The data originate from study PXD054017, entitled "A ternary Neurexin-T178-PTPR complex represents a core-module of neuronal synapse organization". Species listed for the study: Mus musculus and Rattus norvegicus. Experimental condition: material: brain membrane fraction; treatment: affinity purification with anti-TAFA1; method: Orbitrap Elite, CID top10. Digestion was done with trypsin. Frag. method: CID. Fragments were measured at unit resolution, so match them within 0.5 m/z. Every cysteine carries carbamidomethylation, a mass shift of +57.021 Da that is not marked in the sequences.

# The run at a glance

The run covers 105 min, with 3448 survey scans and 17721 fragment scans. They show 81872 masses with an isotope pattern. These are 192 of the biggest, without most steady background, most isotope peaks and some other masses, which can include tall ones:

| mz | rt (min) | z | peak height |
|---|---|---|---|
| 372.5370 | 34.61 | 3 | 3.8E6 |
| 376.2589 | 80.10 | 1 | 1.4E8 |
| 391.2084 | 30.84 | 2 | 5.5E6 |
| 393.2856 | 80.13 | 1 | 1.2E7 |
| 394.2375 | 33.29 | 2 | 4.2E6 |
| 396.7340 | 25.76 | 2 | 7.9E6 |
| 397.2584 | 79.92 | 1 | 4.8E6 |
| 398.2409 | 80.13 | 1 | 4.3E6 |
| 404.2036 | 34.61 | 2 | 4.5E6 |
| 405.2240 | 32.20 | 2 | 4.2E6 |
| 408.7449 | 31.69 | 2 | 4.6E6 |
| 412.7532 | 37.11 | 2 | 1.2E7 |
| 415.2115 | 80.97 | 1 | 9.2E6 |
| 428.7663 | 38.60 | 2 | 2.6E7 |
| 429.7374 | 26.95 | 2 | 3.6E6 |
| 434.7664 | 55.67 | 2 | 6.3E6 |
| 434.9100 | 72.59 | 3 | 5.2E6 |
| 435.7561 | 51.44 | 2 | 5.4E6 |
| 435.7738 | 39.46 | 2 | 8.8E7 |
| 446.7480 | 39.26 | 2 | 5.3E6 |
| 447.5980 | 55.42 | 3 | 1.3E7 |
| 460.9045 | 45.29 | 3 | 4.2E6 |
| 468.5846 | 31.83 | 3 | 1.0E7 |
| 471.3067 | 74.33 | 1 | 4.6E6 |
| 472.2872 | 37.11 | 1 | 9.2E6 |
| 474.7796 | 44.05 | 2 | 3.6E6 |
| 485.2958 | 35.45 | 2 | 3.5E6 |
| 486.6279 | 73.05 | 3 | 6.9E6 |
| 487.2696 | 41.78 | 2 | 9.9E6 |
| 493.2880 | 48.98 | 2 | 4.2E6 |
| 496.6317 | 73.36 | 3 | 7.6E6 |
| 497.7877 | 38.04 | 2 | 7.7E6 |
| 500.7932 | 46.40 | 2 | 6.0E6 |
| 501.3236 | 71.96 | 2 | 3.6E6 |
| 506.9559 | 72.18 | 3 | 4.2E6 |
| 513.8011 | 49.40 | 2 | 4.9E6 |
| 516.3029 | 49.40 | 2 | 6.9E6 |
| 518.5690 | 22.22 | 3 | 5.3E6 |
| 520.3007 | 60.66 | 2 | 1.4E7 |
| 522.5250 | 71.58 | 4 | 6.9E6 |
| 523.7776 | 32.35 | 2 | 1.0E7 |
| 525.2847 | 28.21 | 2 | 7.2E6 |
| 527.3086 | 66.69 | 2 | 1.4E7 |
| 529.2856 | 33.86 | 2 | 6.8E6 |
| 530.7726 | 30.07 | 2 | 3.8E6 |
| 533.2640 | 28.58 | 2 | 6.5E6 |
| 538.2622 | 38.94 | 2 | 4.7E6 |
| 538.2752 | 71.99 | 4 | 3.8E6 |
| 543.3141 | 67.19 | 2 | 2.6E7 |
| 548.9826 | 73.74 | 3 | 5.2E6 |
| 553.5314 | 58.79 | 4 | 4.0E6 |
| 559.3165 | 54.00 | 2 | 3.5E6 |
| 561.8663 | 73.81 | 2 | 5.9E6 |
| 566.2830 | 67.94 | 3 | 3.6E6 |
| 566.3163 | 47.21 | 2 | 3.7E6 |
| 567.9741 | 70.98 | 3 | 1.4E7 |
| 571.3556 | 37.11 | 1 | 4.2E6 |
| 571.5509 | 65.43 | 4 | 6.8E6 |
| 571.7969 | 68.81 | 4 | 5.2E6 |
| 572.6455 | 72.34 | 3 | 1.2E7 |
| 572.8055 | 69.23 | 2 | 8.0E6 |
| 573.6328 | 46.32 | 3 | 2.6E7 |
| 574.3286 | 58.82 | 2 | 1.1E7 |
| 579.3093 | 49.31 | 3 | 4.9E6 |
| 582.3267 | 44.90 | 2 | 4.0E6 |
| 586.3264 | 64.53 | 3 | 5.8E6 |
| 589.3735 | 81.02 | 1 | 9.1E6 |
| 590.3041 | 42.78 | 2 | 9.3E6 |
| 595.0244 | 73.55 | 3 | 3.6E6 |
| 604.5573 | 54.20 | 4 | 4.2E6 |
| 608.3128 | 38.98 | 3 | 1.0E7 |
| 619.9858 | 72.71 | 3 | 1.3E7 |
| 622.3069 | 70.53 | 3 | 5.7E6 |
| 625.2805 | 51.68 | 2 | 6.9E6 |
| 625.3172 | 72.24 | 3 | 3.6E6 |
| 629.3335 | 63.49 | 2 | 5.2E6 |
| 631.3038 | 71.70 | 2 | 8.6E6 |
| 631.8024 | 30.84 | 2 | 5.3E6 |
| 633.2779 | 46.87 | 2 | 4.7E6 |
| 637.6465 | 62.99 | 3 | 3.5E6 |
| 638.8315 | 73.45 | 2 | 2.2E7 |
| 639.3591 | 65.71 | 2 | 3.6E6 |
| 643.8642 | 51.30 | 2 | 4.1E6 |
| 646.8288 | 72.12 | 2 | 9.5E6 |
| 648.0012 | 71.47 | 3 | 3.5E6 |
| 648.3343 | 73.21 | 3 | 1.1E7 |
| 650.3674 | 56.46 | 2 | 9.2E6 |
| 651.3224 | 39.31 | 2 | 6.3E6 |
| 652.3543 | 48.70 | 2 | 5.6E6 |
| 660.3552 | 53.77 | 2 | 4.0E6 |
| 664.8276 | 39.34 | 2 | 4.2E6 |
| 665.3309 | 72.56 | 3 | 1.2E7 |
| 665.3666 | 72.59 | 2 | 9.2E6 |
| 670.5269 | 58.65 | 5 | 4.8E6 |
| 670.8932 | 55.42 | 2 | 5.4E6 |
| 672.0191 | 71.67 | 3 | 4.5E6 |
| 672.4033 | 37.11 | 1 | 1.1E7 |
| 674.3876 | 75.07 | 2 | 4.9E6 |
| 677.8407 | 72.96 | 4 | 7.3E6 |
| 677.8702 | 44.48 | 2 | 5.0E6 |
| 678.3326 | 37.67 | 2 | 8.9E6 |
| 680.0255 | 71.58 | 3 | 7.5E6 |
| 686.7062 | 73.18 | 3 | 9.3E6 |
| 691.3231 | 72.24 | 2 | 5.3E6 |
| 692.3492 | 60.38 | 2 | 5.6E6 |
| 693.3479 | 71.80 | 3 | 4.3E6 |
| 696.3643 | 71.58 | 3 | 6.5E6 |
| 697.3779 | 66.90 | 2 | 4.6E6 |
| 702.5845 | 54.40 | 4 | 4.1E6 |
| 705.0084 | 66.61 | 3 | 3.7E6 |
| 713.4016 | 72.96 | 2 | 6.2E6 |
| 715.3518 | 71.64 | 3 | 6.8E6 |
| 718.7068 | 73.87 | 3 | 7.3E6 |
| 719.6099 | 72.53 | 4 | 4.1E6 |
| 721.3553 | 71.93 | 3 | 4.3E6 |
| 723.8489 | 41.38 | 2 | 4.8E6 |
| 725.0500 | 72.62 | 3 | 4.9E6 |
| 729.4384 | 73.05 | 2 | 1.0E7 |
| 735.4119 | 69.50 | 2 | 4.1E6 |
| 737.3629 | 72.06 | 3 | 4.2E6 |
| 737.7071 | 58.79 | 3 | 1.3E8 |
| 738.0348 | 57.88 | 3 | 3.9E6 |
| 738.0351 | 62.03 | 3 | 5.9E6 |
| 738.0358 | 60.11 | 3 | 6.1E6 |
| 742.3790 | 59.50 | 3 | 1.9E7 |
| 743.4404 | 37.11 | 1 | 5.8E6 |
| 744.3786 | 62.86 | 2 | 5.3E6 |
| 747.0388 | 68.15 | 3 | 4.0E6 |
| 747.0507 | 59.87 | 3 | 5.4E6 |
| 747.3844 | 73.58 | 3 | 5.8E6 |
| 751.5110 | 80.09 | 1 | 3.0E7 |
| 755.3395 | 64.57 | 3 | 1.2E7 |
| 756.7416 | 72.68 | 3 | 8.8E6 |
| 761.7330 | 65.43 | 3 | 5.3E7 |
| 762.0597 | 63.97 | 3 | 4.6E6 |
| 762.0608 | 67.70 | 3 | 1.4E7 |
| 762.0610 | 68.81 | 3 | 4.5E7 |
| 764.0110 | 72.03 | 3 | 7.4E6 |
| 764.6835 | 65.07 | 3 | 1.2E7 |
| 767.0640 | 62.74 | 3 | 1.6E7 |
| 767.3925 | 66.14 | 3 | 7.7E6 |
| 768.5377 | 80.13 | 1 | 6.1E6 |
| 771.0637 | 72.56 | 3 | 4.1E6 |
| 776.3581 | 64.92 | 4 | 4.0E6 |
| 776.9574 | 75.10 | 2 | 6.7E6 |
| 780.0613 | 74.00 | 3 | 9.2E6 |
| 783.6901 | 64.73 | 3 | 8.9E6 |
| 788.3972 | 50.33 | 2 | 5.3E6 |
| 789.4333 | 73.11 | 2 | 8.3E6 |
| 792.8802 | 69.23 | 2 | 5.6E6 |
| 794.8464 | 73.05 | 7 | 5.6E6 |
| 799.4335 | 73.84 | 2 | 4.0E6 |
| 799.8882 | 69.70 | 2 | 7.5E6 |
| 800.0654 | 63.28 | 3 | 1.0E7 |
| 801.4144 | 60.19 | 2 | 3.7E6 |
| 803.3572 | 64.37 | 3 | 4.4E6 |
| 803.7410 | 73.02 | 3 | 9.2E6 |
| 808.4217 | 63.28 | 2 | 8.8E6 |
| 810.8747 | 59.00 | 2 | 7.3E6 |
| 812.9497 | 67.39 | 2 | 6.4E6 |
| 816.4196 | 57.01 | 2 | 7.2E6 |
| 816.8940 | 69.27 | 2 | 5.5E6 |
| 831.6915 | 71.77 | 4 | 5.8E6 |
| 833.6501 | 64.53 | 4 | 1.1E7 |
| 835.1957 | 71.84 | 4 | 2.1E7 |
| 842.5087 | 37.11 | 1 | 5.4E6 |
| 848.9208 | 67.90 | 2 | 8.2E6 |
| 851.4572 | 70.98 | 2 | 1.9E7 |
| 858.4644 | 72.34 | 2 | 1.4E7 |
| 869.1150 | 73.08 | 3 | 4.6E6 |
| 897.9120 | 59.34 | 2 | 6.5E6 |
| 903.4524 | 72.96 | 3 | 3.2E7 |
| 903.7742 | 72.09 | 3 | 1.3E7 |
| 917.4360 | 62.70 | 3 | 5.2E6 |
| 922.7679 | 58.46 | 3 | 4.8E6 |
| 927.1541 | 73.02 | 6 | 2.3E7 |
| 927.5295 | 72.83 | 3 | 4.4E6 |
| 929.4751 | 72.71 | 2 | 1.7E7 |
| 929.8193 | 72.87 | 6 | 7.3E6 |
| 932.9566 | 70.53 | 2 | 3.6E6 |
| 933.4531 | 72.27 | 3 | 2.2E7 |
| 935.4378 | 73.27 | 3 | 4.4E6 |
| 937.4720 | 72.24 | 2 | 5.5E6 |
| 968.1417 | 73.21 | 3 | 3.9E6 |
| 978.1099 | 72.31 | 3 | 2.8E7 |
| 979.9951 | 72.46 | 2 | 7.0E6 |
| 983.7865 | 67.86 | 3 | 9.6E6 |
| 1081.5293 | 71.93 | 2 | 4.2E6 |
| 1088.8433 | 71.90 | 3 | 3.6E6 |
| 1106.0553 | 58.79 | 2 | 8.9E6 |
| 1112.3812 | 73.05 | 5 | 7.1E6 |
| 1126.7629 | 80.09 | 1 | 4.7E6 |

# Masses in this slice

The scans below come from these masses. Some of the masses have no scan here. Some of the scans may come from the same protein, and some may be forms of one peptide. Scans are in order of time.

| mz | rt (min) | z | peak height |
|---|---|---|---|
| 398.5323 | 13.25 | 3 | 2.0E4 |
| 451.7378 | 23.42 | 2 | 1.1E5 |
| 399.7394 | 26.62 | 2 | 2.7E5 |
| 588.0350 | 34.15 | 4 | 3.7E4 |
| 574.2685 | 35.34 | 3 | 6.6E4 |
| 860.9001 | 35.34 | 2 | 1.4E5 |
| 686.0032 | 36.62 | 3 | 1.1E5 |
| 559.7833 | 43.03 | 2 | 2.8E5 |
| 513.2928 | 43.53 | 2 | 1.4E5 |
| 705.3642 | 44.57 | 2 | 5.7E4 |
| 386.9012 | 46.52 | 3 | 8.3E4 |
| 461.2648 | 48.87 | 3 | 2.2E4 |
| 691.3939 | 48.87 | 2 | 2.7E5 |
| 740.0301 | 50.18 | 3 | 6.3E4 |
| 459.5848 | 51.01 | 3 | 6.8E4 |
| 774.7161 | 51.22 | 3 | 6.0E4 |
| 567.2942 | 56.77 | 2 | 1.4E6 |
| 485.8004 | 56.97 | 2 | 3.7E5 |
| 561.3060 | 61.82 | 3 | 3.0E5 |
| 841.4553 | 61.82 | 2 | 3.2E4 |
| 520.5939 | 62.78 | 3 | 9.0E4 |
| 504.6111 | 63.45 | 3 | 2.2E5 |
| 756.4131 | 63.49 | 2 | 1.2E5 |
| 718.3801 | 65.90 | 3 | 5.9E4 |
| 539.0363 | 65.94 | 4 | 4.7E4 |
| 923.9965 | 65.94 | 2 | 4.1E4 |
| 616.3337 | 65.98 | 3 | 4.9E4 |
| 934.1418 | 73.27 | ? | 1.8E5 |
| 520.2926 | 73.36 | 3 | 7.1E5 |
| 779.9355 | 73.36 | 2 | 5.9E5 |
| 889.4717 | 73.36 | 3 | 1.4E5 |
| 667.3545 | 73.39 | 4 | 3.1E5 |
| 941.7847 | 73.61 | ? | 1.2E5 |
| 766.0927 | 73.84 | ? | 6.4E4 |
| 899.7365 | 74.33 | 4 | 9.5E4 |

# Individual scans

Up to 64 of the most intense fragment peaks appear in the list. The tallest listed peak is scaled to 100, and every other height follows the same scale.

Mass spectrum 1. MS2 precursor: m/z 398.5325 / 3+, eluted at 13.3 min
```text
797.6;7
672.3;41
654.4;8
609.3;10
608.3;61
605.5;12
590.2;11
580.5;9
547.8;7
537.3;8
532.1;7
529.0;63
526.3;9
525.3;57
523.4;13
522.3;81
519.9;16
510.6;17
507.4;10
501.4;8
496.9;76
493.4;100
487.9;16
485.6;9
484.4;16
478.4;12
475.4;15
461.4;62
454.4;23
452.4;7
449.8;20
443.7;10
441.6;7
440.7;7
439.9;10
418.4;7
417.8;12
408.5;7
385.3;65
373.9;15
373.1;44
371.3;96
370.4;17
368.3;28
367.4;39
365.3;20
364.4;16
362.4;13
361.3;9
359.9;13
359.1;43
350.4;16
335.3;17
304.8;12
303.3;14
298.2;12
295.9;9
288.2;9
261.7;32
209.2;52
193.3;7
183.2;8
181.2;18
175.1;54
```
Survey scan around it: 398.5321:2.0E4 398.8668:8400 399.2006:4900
Rank 1: HASTGAM(+15.99)HPLR
Probability: 0.99
Could also be: none close
Labelled peaks: 175.1 y1 | 181.2 a2 | 193.3 y3^2+ | 209.2 b2 | 261.7 y4^2+ | 288.2 y2 | 335.3 y5^2+ | 367.4 y3-18 | 385.3 y3 | 449.8 y8^2+ | 493.4 y9^2+ | 501.4 b10-18^2+ | 510.6 b10^2+ | 522.3 y4 | 523.4 y4 13C | 525.3 b6 | 526.3 b6 13C | 529.0 y10^2+ | 654.4 b7-18 | 672.3 b7 | 797.6 y7

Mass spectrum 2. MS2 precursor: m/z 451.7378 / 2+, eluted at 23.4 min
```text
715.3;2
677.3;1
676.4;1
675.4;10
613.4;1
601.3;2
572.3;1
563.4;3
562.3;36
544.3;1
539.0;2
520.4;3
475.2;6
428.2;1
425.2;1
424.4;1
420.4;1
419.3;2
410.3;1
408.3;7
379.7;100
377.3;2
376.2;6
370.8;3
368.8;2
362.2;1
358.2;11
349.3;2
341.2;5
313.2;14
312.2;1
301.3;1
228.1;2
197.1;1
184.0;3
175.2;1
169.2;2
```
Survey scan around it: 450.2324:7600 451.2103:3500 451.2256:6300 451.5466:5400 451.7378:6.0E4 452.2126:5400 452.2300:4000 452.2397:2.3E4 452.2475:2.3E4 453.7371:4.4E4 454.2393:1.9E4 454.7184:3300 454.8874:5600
Rank 1: SGT(-18.01)ISVNSR
Probability: 0.90
Could also be: none close
Labelled peaks: 228.1 b3 | 313.2 a4 | 341.2 b4 | 358.2 y3-18 | 370.8 y7-18^2+ | 376.2 y3 | 377.3 y3 13C | 379.7 y7^2+ | 408.3 y8^2+ | 475.2 y4 | 562.3 y5 | 563.4 y5 13C | 675.4 y6 | 676.4 y6 13C

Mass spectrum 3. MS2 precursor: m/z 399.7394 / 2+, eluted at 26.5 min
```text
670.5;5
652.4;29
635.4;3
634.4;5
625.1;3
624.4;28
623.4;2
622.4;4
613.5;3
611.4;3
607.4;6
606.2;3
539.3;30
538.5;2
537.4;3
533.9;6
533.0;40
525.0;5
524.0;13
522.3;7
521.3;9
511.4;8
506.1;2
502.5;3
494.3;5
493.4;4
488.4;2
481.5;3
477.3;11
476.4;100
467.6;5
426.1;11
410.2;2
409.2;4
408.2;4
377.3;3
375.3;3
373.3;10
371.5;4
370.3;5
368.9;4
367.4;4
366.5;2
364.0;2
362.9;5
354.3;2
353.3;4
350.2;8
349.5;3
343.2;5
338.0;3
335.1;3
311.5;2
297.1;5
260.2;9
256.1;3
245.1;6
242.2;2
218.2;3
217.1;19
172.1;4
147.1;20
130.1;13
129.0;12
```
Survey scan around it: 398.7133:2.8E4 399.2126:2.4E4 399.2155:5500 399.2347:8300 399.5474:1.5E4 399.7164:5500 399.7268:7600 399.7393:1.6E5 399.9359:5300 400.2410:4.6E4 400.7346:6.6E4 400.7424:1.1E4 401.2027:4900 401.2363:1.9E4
Rank 1: QAPELLK
Probability: 0.50
Could also be: QAPEILK [0.50]
I/L variants: identical fragment masses.
Labelled peaks (first sequence): 129.0 y1-18 | 130.1 y1-17 | 147.1 y1 | 172.1 a2 | 242.2 y2-18 | 260.2 y2 | 297.1 b3 | 373.3 y3 | 408.2 b4-18 | 409.2 b4-17 | 426.1 b4 | 511.4 a5 | 521.3 b5-18 | 539.3 b5 | 624.4 a6 | 634.4 b6-18 | 652.4 b6 | 670.5 y6

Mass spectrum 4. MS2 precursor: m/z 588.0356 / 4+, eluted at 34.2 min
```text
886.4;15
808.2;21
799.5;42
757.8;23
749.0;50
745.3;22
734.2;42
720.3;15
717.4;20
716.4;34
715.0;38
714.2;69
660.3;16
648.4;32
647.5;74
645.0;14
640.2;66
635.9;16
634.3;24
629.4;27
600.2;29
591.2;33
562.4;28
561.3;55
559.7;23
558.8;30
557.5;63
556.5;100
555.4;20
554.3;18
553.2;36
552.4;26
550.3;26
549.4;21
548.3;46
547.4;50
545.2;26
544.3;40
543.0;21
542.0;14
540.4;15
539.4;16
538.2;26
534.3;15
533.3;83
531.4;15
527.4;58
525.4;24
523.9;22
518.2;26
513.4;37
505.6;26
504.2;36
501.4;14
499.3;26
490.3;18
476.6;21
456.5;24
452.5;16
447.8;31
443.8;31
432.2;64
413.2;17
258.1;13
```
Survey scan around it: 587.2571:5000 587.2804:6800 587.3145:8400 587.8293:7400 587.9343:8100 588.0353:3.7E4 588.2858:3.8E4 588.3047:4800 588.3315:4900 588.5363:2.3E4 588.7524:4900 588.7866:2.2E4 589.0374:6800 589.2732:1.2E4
Rank 1: HHLHNADSISSIDSTSNTGSIR
Probability: 0.99
Could also be: none close
Labelled peaks: 413.2 b7^2+ | 432.2 y4 | 513.4 b9^2+ | 525.4 b4 | 533.3 y5 | 534.3 y5 13C | 600.2 b11^2+ | 640.2 b18^3+ | 647.5 y6 | 648.4 y6 13C | 714.2 b13^2+ | 734.2 y7 | 757.8 b14^2+ | 808.2 b15^2+ or b7-17

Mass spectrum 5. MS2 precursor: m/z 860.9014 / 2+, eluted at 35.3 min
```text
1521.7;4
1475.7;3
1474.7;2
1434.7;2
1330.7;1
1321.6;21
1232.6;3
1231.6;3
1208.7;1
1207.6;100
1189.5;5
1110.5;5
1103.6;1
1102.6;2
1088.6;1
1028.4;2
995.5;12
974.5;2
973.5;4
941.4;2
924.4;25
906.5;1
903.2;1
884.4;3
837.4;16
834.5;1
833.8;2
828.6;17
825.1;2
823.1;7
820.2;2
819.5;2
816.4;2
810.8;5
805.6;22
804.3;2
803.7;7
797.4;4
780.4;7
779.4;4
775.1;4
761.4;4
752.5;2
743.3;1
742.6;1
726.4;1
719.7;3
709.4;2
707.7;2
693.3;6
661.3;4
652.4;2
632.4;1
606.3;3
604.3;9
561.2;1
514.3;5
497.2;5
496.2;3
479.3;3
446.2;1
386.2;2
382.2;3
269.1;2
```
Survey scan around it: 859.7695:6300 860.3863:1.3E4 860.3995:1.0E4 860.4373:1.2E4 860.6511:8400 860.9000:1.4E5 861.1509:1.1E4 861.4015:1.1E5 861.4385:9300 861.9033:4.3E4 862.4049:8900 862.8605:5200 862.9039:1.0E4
Rank 1: AQSLNPDASGSSCSLAR
Probability: 0.99
Could also be: none close
Labelled peaks: 269.1 b3-18 | 382.2 b4-18 | 496.2 b5-18 | 497.2 b5-17 | 514.3 b5 | 604.3 y12^2+ | 606.3 y5 | 652.4 y13-18^2+ | 661.3 y13^2+ | 693.3 y6 | 752.5 y15-18^2+ | 761.4 y15^2+ | 779.4 b8-18 | 797.4 b8 | 819.5 y8-18 | 837.4 y8 | 884.4 b9 | 924.4 y9 | 941.4 b10 | 995.5 y10 | 1028.4 b11 | 1110.5 y11 | 1189.5 y12-18 | 1207.6 y12 | 1208.7 y12 13C | 1321.6 y13 | 1434.7 y14 | 1475.7 b15 | 1521.7 y15

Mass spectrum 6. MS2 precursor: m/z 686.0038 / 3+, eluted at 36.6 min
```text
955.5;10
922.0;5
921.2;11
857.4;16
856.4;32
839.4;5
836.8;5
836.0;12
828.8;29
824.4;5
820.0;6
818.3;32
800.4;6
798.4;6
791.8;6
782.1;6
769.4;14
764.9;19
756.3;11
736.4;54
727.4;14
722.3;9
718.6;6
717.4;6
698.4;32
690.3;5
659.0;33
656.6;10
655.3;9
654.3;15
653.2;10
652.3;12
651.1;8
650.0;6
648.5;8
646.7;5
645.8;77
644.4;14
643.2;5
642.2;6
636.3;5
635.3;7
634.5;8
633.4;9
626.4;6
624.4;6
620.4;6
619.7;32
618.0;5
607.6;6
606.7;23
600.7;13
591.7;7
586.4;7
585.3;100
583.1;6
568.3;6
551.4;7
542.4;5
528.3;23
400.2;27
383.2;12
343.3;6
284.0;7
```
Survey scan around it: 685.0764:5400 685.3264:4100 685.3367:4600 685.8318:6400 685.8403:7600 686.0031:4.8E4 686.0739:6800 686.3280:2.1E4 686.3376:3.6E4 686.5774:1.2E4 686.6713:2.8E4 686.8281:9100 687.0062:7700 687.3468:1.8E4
Rank 1: TDKDTEQPGEVSALGQGPAR
Probability: 0.99
Could also be: none close
Labelled peaks: 343.3 y3 | 383.2 y4-17 | 400.2 y4 | 528.3 y5 | 551.4 b10^2+ | 585.3 y6 | 586.4 y6 13C | 600.7 b11^2+ | 619.7 y13^2+ | 644.4 b12^2+ | 652.3 y19^3+ | 690.3 b6 | 698.4 y7 | 727.4 b14-18^2+ | 736.4 b14^2+ | 764.9 b15^2+ | 769.4 y8 | 818.3 b7 | 828.8 b16^2+ | 839.4 y9-17 | 856.4 y9 | 955.5 y10

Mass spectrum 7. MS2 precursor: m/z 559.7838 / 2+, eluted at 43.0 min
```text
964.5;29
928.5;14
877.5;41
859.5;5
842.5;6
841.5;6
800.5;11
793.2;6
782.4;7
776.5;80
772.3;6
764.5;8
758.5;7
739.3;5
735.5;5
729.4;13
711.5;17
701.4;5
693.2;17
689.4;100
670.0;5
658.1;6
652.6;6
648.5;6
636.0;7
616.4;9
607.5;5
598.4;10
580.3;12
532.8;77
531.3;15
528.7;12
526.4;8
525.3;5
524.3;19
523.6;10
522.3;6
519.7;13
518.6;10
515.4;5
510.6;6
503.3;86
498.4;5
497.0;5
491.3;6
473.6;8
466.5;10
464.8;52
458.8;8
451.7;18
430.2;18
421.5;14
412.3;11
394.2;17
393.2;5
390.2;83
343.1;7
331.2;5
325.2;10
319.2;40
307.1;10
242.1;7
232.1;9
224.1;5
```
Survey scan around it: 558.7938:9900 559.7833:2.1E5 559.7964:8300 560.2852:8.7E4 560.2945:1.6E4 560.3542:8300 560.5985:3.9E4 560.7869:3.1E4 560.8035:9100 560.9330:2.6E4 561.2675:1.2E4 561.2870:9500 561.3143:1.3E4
Rank 1: GPSTSWLASGR
Probability: 0.99
Could also be: none close
Labelled peaks: 224.1 b3-18 | 232.1 y2 | 242.1 b3 | 319.2 y3 | 325.2 b4-18 | 343.1 b4 | 390.2 y4 | 412.3 b5-18 | 430.2 b5 | 503.3 y5 | 531.3 y10^2+ | 598.4 b6-18 | 616.4 b6 | 689.4 y6 | 729.4 b7 | 758.5 y7-18 | 776.5 y7 | 782.4 b8-18 | 800.5 b8 | 877.5 y8 | 964.5 y9

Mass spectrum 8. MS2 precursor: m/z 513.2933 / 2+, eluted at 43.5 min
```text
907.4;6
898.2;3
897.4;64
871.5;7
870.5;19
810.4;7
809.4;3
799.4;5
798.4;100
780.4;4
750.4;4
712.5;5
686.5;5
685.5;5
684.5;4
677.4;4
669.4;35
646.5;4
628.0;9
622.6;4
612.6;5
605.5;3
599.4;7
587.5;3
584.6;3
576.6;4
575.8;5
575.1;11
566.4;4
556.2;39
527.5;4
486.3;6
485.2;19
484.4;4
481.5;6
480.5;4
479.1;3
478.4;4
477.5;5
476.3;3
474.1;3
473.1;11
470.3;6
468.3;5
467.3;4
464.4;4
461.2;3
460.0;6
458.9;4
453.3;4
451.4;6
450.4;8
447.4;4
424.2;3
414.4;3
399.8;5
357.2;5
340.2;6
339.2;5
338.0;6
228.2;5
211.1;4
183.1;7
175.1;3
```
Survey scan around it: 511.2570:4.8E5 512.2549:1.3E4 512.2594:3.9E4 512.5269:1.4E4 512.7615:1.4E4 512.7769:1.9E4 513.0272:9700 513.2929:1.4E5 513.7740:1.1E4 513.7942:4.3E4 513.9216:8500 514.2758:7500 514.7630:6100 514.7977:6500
Rank 1: KVEIAFYR
Probability: 0.99
Could also be: none close
Labelled peaks: 175.1 y1 | 211.1 b2-17 | 228.2 b2 | 340.2 b3-17 | 357.2 b3 | 453.3 b4-17 | 470.3 b4 | 485.2 y3 | 486.3 y3 13C | 556.2 y4 | 669.4 y5 | 780.4 y6-18 | 798.4 y6 | 799.4 y6 13C | 897.4 y7

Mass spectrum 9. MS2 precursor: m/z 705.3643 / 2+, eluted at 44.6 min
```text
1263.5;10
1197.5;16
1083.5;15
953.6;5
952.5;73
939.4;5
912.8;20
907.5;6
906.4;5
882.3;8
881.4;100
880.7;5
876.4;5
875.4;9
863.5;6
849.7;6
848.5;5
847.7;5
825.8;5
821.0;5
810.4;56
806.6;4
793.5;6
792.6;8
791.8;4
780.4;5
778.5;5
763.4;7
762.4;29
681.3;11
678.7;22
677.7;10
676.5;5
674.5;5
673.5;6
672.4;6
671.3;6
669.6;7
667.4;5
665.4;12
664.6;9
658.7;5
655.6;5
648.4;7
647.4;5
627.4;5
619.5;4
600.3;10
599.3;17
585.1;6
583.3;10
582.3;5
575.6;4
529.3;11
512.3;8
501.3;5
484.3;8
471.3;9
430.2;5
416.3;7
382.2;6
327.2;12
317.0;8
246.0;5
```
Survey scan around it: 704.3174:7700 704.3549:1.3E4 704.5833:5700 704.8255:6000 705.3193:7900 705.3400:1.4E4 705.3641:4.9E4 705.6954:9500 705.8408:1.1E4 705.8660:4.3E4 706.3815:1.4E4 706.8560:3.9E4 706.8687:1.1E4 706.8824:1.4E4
Rank 1: VLNMAAE(-18.01)NNPNIK
Probability: 0.75
Could also be: none close
Labelled peaks: 327.2 b3 | 430.2 a4 | 471.3 y4 | 501.3 a5 | 512.3 b5-17 | 529.3 b5 | 582.3 b6-18 | 583.3 b6-17 | 599.3 y11^2+ | 681.3 y6-18 | 810.4 y7 | 863.5 y8-18 | 881.4 y8 | 882.3 y8 13C | 939.4 b9 | 952.5 y9 | 953.6 y9 13C | 1083.5 y10 | 1197.5 y11 | 1263.5 b12

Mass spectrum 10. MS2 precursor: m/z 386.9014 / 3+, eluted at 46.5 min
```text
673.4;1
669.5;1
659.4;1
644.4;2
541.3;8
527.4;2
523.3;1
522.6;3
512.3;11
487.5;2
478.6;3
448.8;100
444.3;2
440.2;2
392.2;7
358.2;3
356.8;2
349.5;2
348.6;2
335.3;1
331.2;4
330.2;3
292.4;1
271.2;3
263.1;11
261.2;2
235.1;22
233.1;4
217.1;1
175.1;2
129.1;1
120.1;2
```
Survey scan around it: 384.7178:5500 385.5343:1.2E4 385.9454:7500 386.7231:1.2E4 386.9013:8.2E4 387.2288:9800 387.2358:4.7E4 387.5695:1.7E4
Rank 1: DFINKPILAK
Probability: 0.99
Could also be: none close
Labelled peaks: 235.1 a2 | 263.1 b2 | 271.2 y5^2+ | 331.2 y3 | 392.2 y7^2+ | 448.8 y8^2+ | 522.6 y9^2+ | 541.3 y5

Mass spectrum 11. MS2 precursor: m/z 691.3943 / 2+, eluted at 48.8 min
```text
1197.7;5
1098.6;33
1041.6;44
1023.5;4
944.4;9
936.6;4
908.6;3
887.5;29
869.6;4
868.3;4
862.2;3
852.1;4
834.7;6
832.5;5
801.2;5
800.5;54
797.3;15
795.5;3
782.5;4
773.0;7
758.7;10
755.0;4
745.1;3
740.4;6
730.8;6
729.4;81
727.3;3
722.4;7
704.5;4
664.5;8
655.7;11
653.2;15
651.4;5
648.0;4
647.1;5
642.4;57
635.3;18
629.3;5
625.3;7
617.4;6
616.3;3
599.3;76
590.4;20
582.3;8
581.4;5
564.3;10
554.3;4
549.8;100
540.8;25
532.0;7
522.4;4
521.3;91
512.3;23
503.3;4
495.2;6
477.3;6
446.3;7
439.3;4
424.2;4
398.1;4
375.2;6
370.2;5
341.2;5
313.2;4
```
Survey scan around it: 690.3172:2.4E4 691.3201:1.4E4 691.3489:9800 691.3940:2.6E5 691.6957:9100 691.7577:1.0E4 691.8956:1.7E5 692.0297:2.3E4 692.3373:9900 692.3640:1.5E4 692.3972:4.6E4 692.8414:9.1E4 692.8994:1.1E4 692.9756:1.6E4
Rank 1: ALVGPGSASPVASIR
Probability: 0.99
Could also be: none close
Labelled peaks: 313.2 a4 | 341.2 b4 | 375.2 y3 | 446.3 y4 | 477.3 b6-18 | 495.2 b6 | 512.3 y11-18^2+ | 521.3 y11^2+ | 540.8 y12-18^2+ | 549.8 y12^2+ | 554.3 a7 | 564.3 b7-18 | 582.3 b7 | 590.4 y13-18^2+ | 599.3 y13^2+ | 635.3 b8-18 | 642.4 y6 | 653.2 b8 | 722.4 b9-18 | 729.4 y7 | 740.4 b9 | 782.5 y8-18 | 800.5 y8 | 887.5 y9 | 908.6 a11 | 936.6 b11 | 944.4 y10 | 1023.5 y11-18 | 1041.6 y11 | 1098.6 y12 | 1197.7 y13

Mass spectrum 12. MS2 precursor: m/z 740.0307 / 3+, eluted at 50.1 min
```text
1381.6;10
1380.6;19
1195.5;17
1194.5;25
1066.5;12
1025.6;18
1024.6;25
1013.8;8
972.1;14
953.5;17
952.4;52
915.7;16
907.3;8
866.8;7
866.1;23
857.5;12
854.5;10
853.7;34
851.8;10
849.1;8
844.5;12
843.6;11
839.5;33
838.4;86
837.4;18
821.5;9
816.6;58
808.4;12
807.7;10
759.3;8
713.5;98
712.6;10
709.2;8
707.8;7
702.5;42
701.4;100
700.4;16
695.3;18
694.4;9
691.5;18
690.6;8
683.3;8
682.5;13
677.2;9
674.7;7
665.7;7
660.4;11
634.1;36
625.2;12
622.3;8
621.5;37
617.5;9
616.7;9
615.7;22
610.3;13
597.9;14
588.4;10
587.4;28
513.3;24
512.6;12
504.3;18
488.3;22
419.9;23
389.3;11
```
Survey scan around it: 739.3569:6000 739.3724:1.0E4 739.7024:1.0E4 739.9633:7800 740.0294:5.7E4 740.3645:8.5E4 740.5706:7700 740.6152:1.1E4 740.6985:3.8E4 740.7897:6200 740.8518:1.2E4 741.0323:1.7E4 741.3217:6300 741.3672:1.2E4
Rank 1: GN(-17.03)SDRPLNDNQWHNVVITR
Probability: 0.60
Could also be: GNSDRPLN(-17.03)DNQWHNVVITR [0.05]
The peaks do not settle the modification site.
Labelled peaks (first sequence): 389.3 y3 | 419.9 y7^2+ | 488.3 y4 | 513.3 b5 | 587.4 y5 | 588.4 y5 13C | 597.9 b11^2+ | 610.3 b6 | 621.5 y15^3+ | 634.1 y10^2+ | 690.6 b12^2+ | 691.5 y11^2+ | 695.3 a7 | 701.4 y6 | 702.5 y6 13C | 759.3 b13^2+ | 816.6 b14^2+ | 837.4 b8 | 838.4 y7 | 839.5 y7 13C | 844.5 y14-18^2+ | 853.7 y14^2+ | 866.1 b15^2+ | 915.7 b16^2+ | 952.4 b9 | 953.5 b9 13C | 972.1 b17^2+ | 1024.6 y8 | 1025.6 y8 13C | 1066.5 b10 | 1194.5 b11 | 1195.5 b11 13C | 1380.6 b12 | 1381.6 b12 13C

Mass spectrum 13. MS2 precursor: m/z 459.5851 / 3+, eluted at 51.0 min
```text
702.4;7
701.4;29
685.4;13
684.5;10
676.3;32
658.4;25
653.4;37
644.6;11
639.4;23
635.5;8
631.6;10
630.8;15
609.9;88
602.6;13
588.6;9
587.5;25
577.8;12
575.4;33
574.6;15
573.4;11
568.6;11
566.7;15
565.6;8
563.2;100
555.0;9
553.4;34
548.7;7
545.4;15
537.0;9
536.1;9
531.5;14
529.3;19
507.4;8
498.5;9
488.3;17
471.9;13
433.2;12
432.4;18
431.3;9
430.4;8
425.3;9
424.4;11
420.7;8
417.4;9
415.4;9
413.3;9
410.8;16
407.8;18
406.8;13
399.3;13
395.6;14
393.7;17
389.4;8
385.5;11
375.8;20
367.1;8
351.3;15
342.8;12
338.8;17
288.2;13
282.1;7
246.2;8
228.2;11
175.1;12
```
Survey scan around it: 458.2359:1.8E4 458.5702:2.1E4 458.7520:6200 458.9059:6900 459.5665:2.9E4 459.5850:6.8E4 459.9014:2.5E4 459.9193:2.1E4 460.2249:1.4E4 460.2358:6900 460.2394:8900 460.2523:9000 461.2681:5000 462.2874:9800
Rank 1: VKLM(+15.99)VNLDCIR
Probability: 0.99
Could also be: none close
Labelled peaks: 175.1 y1 | 228.2 b2 | 282.1 y4^2+ | 288.2 y2 | 338.8 y5^2+ | 351.3 b6^2+ | 407.8 b7^2+ | 488.3 b4 | 545.4 b9^2+ | 563.2 y4 | 575.4 y9^2+ | 587.5 b5 | 588.6 b5 13C | 639.4 y10^2+ | 676.3 y5 | 701.4 b6 | 702.4 b6 13C

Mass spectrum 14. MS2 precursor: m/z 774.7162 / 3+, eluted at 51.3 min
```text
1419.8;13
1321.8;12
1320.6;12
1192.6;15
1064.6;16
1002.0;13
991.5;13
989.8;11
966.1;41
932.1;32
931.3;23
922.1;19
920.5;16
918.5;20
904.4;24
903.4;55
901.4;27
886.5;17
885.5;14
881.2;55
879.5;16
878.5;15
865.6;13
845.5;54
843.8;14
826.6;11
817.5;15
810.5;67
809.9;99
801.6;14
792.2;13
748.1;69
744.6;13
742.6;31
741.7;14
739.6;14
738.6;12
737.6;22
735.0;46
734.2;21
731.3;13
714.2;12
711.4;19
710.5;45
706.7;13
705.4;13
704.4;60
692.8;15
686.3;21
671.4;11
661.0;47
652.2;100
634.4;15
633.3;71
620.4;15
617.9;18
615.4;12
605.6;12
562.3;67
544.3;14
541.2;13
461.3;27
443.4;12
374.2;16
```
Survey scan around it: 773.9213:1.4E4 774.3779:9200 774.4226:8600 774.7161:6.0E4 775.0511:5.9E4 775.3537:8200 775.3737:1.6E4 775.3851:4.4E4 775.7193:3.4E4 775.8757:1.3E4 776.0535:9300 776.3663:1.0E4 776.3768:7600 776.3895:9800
Rank 1: IGSEGNLTEYQQVQAAATSAQR
Probability: 0.99
Could also be: none close
Labelled peaks: 374.2 y3 | 461.3 y4 | 541.2 b6-17 | 544.3 y5-18 | 562.3 y5 | 633.3 y6 | 634.4 y6 13C | 661.0 b12^2+ | 671.4 b7 | 704.4 y7 | 705.4 y7 13C | 710.5 b13^2+ | 809.9 b15^2+ | 817.5 y15-18^2+ | 826.6 y15^2+ | 845.5 b16^2+ | 881.2 b17^2+ | 886.5 y9-17 | 901.4 b9 | 903.4 y9 | 904.4 y9 13C | 966.1 b19-18^2+ | 1064.6 b10 | 1192.6 b11 | 1320.6 b12 | 1321.8 b12 13C | 1419.8 b13

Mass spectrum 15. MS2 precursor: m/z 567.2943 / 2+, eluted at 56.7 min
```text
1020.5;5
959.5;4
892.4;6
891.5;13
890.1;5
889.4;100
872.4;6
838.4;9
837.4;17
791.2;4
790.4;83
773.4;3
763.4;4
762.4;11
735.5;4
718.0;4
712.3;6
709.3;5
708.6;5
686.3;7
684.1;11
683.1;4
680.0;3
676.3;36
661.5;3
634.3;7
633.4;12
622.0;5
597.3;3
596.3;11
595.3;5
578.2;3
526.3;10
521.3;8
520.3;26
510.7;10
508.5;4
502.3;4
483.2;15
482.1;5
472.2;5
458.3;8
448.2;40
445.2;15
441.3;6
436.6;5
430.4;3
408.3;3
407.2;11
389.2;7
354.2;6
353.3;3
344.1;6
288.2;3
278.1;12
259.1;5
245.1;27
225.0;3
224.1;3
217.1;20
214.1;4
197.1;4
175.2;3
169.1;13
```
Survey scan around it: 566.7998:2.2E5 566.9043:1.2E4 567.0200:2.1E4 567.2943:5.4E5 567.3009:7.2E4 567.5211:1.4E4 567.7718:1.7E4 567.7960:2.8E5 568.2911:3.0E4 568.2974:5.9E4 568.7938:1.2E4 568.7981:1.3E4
Compared with scan 13, the neutral mass is about 243.16 Da lighter. Recurring here: that scan's y1, y2 and y5. Shifted by that mass: scan 13's b4 to 245.1 (b2 here), b5 to 344.1 (b3 here), b6 to 458.3 (b4 here).
Rank 1: LMVNLDCIR
Probability: 0.99
Could also be: none close
Labelled peaks: 175.2 y1 | 217.1 a2 | 245.1 b2 | 288.2 y2 | 344.1 b3 | 441.3 b4-17 | 445.2 y7^2+ | 448.2 y3 | 458.3 b4 | 510.7 y8^2+ | 676.3 y5 | 686.3 b6 | 773.4 y6-17 | 790.4 y6 | 791.2 y6 13C | 872.4 y7-17 | 889.4 y7 | 959.5 b8 | 1020.5 y8

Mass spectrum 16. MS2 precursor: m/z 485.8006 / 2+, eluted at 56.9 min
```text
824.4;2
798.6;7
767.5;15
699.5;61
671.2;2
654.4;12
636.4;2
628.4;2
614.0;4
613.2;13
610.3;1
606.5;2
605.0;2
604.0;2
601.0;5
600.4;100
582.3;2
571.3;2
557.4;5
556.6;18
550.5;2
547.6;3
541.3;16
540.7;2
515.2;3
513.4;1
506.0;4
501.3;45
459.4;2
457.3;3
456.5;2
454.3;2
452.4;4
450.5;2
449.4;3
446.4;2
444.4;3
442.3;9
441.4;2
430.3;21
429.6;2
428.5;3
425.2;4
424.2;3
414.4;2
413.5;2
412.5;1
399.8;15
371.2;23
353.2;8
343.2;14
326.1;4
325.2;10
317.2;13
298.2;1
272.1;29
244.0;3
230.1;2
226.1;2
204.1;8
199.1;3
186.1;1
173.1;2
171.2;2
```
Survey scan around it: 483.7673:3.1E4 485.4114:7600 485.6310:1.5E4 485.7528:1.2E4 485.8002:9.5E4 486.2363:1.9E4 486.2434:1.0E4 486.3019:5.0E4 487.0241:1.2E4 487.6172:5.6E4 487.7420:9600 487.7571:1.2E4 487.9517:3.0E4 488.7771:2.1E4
Rank 1: GDVVVAILGK
Probability: 0.99
Could also be: none close
Labelled peaks: 204.1 y2 | 244.0 a3 | 272.1 b3 | 317.2 y3 | 343.2 a4 | 353.2 b4-18 | 371.2 b4 | 399.8 y8^2+ | 430.3 y4 | 442.3 a5 | 452.4 b5-18 | 457.3 y9^2+ | 501.3 y5 | 541.3 b6 | 600.4 y6 | 654.4 b7 | 699.5 y7 | 767.5 b8 | 798.6 y8 | 824.4 b9

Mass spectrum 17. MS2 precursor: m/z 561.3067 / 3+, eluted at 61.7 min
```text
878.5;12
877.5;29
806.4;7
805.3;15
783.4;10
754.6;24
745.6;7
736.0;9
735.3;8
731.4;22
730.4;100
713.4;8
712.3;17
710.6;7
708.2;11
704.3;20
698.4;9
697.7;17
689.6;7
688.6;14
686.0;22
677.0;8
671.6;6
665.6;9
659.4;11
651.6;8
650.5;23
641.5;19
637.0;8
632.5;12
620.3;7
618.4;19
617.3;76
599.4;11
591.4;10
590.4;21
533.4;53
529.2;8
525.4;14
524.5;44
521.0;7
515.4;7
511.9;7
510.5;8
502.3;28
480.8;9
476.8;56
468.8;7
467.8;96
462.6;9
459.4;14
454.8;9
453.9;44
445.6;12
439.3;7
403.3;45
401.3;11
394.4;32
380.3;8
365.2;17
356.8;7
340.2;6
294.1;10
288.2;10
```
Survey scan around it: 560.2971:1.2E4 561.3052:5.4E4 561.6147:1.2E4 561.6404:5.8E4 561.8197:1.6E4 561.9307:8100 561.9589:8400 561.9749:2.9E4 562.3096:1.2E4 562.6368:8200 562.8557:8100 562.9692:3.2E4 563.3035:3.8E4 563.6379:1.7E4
Rank 1: GHVAPQNTFLDTIIR
Probability: 0.99
Could also be: none close
Labelled peaks: 288.2 y2 | 294.1 b3 | 365.2 b4 | 394.4 b8-18^2+ | 401.3 y3 | 403.3 b8^2+ | 439.3 y7^2+ | 467.8 b9-18^2+ | 476.8 b9^2+ | 502.3 y4 | 533.4 b10^2+ | 617.3 y5 | 618.4 y5 13C | 632.5 b12-18^2+ | 641.5 b12^2+ | 659.4 y11^2+ | 704.3 b7 | 730.4 y6 | 731.4 y6 13C | 754.6 b14^2+ | 805.3 b8 | 806.4 b8 13C | 877.5 y7 | 878.5 y7 13C

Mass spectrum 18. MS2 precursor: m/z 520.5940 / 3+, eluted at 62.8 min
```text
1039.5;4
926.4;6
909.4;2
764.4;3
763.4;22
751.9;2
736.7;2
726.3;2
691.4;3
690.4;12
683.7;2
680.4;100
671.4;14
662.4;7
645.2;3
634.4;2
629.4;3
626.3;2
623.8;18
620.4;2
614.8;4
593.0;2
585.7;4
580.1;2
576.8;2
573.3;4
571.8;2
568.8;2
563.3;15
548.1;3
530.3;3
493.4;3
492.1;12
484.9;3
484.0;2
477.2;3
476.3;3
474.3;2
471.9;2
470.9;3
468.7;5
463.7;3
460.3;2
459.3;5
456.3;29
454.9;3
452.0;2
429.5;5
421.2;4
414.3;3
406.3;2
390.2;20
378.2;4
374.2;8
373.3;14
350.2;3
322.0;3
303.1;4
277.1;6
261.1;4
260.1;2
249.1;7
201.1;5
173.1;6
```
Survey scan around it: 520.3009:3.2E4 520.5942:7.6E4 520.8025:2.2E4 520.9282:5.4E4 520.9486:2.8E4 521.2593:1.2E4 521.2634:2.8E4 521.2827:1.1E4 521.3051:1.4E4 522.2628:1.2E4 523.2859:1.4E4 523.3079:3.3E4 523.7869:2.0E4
Rank 1: SLITHVCDLMSGAR
Probability: 0.99
Could also be: none close
Labelled peaks: 173.1 a2 | 201.1 b2 | 303.1 y3 | 373.3 y4-17 | 390.2 y4 | 463.7 b8^2+ | 573.3 y10^2+ | 623.8 y11^2+ | 629.4 b11^2+ | 634.4 y6 | 671.4 y12-18^2+ | 680.4 y12^2+ | 909.4 y8 | 926.4 b8 | 1039.5 b9

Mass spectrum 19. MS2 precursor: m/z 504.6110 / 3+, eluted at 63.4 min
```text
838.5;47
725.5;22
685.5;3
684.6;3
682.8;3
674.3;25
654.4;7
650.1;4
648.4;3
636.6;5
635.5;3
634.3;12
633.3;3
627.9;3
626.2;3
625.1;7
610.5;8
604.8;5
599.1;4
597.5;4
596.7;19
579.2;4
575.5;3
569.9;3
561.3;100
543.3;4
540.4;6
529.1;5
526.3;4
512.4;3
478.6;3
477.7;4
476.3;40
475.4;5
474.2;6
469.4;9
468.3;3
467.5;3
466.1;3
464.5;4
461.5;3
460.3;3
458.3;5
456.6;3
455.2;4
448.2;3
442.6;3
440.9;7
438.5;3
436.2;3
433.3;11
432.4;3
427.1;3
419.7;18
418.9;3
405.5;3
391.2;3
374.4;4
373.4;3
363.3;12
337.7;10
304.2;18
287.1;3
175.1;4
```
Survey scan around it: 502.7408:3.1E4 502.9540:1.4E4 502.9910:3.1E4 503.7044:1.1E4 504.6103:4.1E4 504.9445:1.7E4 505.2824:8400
Rank 1: AAAQIAQALLGAEER
Probability: 0.99
Could also be: none close
Labelled peaks: 175.1 y1 | 287.1 y2-17 | 304.2 y2 | 337.7 y6^2+ | 363.3 b8^2+ | 419.7 b9^2+ | 433.3 y3 | 455.2 b5 | 476.3 b10^2+ | 526.3 b6 | 561.3 y5 | 654.4 b7 | 674.3 y6 | 685.5 y13^2+ | 725.5 b8 | 838.5 b9

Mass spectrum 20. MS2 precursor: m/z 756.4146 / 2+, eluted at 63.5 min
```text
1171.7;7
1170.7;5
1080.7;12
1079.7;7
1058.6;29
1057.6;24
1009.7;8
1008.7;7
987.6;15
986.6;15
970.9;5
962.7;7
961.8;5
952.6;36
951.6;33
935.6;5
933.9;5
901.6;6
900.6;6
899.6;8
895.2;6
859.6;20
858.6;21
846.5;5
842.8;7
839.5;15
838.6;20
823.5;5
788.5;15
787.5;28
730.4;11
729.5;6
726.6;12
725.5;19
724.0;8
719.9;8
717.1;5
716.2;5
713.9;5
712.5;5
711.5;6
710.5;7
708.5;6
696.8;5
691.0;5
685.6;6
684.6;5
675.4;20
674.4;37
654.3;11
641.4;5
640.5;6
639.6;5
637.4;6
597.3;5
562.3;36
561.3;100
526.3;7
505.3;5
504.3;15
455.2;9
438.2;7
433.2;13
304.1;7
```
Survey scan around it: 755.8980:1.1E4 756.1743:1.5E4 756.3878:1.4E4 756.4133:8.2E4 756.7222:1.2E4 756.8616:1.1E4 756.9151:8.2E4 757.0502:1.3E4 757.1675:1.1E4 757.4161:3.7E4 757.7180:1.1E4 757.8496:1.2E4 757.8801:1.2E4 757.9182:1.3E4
The same neutral mass as scan 19, in a different charge state and at about the same time. The peaks in common include scan 19's b7, b8, b9, y2, y3, y5, y6 and y13^2+.
Rank 1: AAAQIAQALLGAEER
Probability: 0.99
Could also be: none close
Labelled peaks: 304.1 y2 | 433.2 y3 | 438.2 b5-17 | 455.2 b5 | 504.3 y4 | 505.3 y4 13C | 526.3 b6 | 561.3 y5 | 562.3 y5 13C | 637.4 b7-17 | 654.3 b7 | 674.4 y6 | 675.4 y6 13C | 685.6 y13^2+ | 725.5 b8 | 787.5 y7 | 788.5 y7 13C | 838.6 b9 | 858.6 y8 | 951.6 b10 | 986.6 y9 | 1008.7 b11 | 1057.6 y10 | 1079.7 b12 | 1170.7 y11

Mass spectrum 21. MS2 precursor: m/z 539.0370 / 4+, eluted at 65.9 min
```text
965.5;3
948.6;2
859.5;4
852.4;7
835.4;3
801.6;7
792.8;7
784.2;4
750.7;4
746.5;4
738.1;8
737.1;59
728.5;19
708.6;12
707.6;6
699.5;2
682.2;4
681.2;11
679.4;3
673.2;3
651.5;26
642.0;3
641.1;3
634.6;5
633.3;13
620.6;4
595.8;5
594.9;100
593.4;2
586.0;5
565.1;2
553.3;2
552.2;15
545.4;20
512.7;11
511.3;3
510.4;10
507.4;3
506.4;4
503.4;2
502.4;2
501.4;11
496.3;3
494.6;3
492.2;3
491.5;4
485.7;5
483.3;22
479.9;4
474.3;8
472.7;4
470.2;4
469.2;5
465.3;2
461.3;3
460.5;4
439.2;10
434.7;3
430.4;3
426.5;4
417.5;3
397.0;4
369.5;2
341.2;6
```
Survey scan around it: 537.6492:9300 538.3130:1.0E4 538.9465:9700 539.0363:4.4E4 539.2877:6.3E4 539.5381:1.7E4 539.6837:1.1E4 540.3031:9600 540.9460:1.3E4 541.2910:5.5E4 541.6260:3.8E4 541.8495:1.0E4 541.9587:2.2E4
Rank 1: THAELEGNLVTELIYVHSK
Probability: 0.99
Could also be: none close
Labelled peaks: 439.2 b4 | 483.3 b9^2+ | 545.4 y9^2+ | 552.2 b5 | 553.3 b5 13C | 594.9 y10^2+ | 633.3 y5 | 651.5 y11^2+ | 681.2 b6 | 682.2 b6 13C | 708.6 y12^2+ | 737.1 y13^2+ | 835.4 b8-17 | 852.4 b8 | 859.5 y7 | 965.5 b9

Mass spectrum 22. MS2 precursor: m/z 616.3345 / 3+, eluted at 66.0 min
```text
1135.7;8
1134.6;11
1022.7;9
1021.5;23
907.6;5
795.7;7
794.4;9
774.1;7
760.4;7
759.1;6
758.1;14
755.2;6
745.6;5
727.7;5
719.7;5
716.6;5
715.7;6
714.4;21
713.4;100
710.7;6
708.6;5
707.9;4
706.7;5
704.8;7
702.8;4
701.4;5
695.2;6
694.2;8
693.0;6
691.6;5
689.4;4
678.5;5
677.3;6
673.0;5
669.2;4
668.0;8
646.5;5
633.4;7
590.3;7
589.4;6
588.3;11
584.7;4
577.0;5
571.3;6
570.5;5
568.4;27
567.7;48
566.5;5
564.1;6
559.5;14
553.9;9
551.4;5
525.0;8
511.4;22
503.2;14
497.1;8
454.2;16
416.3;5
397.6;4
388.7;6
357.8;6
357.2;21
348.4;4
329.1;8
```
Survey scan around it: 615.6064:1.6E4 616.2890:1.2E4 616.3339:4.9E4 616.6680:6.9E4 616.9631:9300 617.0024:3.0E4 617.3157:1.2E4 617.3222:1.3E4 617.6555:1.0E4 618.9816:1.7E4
Rank 1: CPAPAPSLLNIPLSSPGR
Probability: 0.99
Could also be: none close
Labelled peaks: 329.1 b3 or y3 | 357.2 y7^2+ | 416.3 y4 | 454.2 b9^2+ | 503.2 y5 | 511.4 b10^2+ | 567.7 b11^2+ | 713.4 y7 | 714.4 y7 13C | 794.4 b8 | 907.6 b9 | 1021.5 b10 | 1022.7 b10 13C | 1134.6 b11 | 1135.7 b11 13C

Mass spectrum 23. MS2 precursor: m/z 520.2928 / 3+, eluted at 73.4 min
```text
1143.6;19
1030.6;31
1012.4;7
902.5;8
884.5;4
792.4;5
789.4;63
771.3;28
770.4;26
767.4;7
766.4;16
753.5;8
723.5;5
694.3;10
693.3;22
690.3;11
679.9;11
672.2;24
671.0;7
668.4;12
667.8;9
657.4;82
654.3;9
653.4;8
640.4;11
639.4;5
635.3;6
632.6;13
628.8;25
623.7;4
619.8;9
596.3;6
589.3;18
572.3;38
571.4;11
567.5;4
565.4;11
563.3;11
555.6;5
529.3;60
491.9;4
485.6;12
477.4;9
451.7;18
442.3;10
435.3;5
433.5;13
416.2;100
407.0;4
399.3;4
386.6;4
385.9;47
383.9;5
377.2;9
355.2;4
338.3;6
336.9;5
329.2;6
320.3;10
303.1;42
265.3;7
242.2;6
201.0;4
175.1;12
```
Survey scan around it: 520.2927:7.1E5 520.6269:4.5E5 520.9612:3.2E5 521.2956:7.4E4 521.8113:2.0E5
Rank 1: LSADMATVLQLLQR
Probability: 0.99
Could also be: none close
Labelled peaks: 175.1 y1 | 201.0 b2 | 265.3 y4^2+ | 303.1 y2 | 329.2 y5^2+ | 385.9 y6^2+ | 399.3 y3-17 | 416.2 y3 | 435.3 y7^2+ | 451.7 b9^2+ | 485.6 y8^2+ | 529.3 y4 | 563.3 b11-18^2+ | 572.3 b11^2+ | 589.3 b6 | 619.8 b12-18^2+ | 628.8 b12^2+ | 635.3 y11-18^2+ | 639.4 y5-18 | 640.4 y5-17 | 657.4 y5 | 671.0 y12-18^2+ | 672.2 b7-18 | 679.9 y12^2+ | 690.3 b7 | 693.3 b13^2+ | 723.5 y13^2+ | 753.5 y6-17 | 770.4 y6 | 771.3 b8-18 | 789.4 b8 | 902.5 b9 | 1012.4 b10-18 | 1030.6 b10 | 1143.6 b11

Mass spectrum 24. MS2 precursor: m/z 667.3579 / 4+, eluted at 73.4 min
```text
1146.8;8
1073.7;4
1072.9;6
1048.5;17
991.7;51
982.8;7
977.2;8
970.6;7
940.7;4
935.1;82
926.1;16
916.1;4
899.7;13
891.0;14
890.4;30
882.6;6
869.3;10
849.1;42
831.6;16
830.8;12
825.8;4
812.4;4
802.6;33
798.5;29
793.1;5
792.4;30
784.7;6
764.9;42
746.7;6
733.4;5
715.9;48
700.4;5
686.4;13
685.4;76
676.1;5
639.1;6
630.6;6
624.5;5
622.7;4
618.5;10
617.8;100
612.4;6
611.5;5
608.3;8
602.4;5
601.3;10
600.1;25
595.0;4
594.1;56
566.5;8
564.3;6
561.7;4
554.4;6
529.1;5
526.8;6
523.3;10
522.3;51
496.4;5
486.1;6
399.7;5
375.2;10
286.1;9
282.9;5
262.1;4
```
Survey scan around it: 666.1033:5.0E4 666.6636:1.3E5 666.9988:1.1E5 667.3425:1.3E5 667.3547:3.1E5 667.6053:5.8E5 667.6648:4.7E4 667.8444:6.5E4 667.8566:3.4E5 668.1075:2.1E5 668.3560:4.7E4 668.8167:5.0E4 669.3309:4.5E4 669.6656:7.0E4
Rank 1: TTHAPPGDTLVHAGDLLTALYFISR
Probability: 0.90
Could also be: none close
Labelled peaks: 262.1 y2 | 375.2 y3 | 399.7 y6^2+ | 496.4 b10^2+ | 522.3 y4 | 523.3 y4 13C | 566.5 b17^3+ | 600.1 b18^3+ | 685.4 y5 | 686.4 y5 13C | 715.9 b21^3+ | 764.9 b22^3+ | 792.4 b16^2+ | 798.5 y6 | 802.6 b23^3+ | 831.6 b24^3+ | 849.1 b17^2+ | 890.4 b18-18^2+ | 899.7 b18^2+ | 926.1 b19-18^2+ | 935.1 b19^2+ | 970.6 y8 | 991.7 b20^2+ | 1146.8 b22^2+

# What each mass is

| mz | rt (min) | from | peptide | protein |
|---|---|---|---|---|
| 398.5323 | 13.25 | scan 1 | HASTGAM(+15.99)HPLR | Kcnh2 |
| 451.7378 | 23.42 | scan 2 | SGT(-18.01)ISVNSR | Nrxn3 |
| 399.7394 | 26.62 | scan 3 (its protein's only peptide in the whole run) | QAPELLK (I or L uncertain) | Mos (or a close relative) (rests on one peptide) |
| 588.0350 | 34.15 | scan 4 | HHLHNADSISSIDSTSNTGSIR | a variant or close relative of Pld1 |
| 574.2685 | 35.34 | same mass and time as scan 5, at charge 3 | AQSLNPDASGSSCSLAR | Kcnh2 |
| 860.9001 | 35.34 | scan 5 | AQSLNPDASGSSCSLAR | Kcnh2 |
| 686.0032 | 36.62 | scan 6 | TDKDTEQPGEVSALGQGPAR | Kcnh2 |
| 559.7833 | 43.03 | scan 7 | GPSTSWLASGR | Kcnh2 |
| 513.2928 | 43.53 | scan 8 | KVEIAFYR | Kcnh2 |
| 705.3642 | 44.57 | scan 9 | VLNMAAE(-18.01)NNPNIK (uncertain) | Nrxn3, if the peptide is right |
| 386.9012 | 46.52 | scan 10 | DFINKPILAK | Pld1 |
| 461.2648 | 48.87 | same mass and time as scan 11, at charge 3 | ALVGPGSASPVASIR | Kcnh2 |
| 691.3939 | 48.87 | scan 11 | ALVGPGSASPVASIR | Kcnh2 |
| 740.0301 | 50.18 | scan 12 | GN(-17.03)SDRPLNDNQWHNVVITR (uncertain) | Nrxn3, if the peptide is right |
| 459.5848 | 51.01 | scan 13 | VKLM(+15.99)VNLDCIR | Nrxn3 |
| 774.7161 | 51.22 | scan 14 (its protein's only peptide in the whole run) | IGSEGNLTEYQQVQAAATSAQR | Etl4 (rests on one peptide) |
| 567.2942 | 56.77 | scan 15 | LMVNLDCIR | Nrxn3 |
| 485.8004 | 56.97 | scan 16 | GDVVVAILGK | Kcnh2 |
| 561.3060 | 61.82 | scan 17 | GHVAPQNTFLDTIIR | Kcnh2 |
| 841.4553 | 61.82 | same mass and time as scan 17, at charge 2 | GHVAPQNTFLDTIIR | Kcnh2 |
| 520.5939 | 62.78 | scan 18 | SLITHVCDLMSGAR | Grin2a |
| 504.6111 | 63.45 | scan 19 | AAAQIAQALLGAEER | Kcnh2 |
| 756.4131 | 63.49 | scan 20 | AAAQIAQALLGAEER | Kcnh2 |
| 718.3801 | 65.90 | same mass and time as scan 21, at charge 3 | THAELEGNLVTELIYVHSK | Pld1 |
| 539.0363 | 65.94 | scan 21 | THAELEGNLVTELIYVHSK | Pld1 |
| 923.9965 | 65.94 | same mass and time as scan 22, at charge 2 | CPAPAPSLLNIPLSSPGR | Kcnh2 |
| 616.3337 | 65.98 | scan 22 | CPAPAPSLLNIPLSSPGR | Kcnh2 |
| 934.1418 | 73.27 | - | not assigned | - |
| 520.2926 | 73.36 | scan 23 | LSADMATVLQLLQR | Kcnh2 |
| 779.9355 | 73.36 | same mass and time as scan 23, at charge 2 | LSADMATVLQLLQR | Kcnh2 |
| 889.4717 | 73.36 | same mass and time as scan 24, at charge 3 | TTHAPPGDTLVHAGDLLTALYFISR | Kcnh2 |
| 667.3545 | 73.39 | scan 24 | TTHAPPGDTLVHAGDLLTALYFISR | Kcnh2 |
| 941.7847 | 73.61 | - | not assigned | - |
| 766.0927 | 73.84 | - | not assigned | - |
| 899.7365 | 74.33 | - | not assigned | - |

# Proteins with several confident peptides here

- Scans 1, 5, 6, 7, 8, 11, 16, 17, 19, 20, 22, 23 and 24: 12 peptides of Voltage-gated inwardly rectifying potassium channel KCNH2 (Kcnh2, O35219). These scans cover residues 6-20, 78-100, 149-159, 233-247, 255-271, 304-314, 762-786, 794-803, 897-916, 1018-1035 and 1059-1072 of its 1162 residues.
- Scans 2, 13 and 15: 3 peptides of Neurexin-3 (Nrxn3, Q6P9K9). These scans cover residues 553-561 and 743-753 of its 1571 residues. Scans 9 and 12 may belong here too.
- Scans 4, 10 and 21: 3 peptides of Phospholipase D1 (Pld1, Q9Z280) or of its close relatives.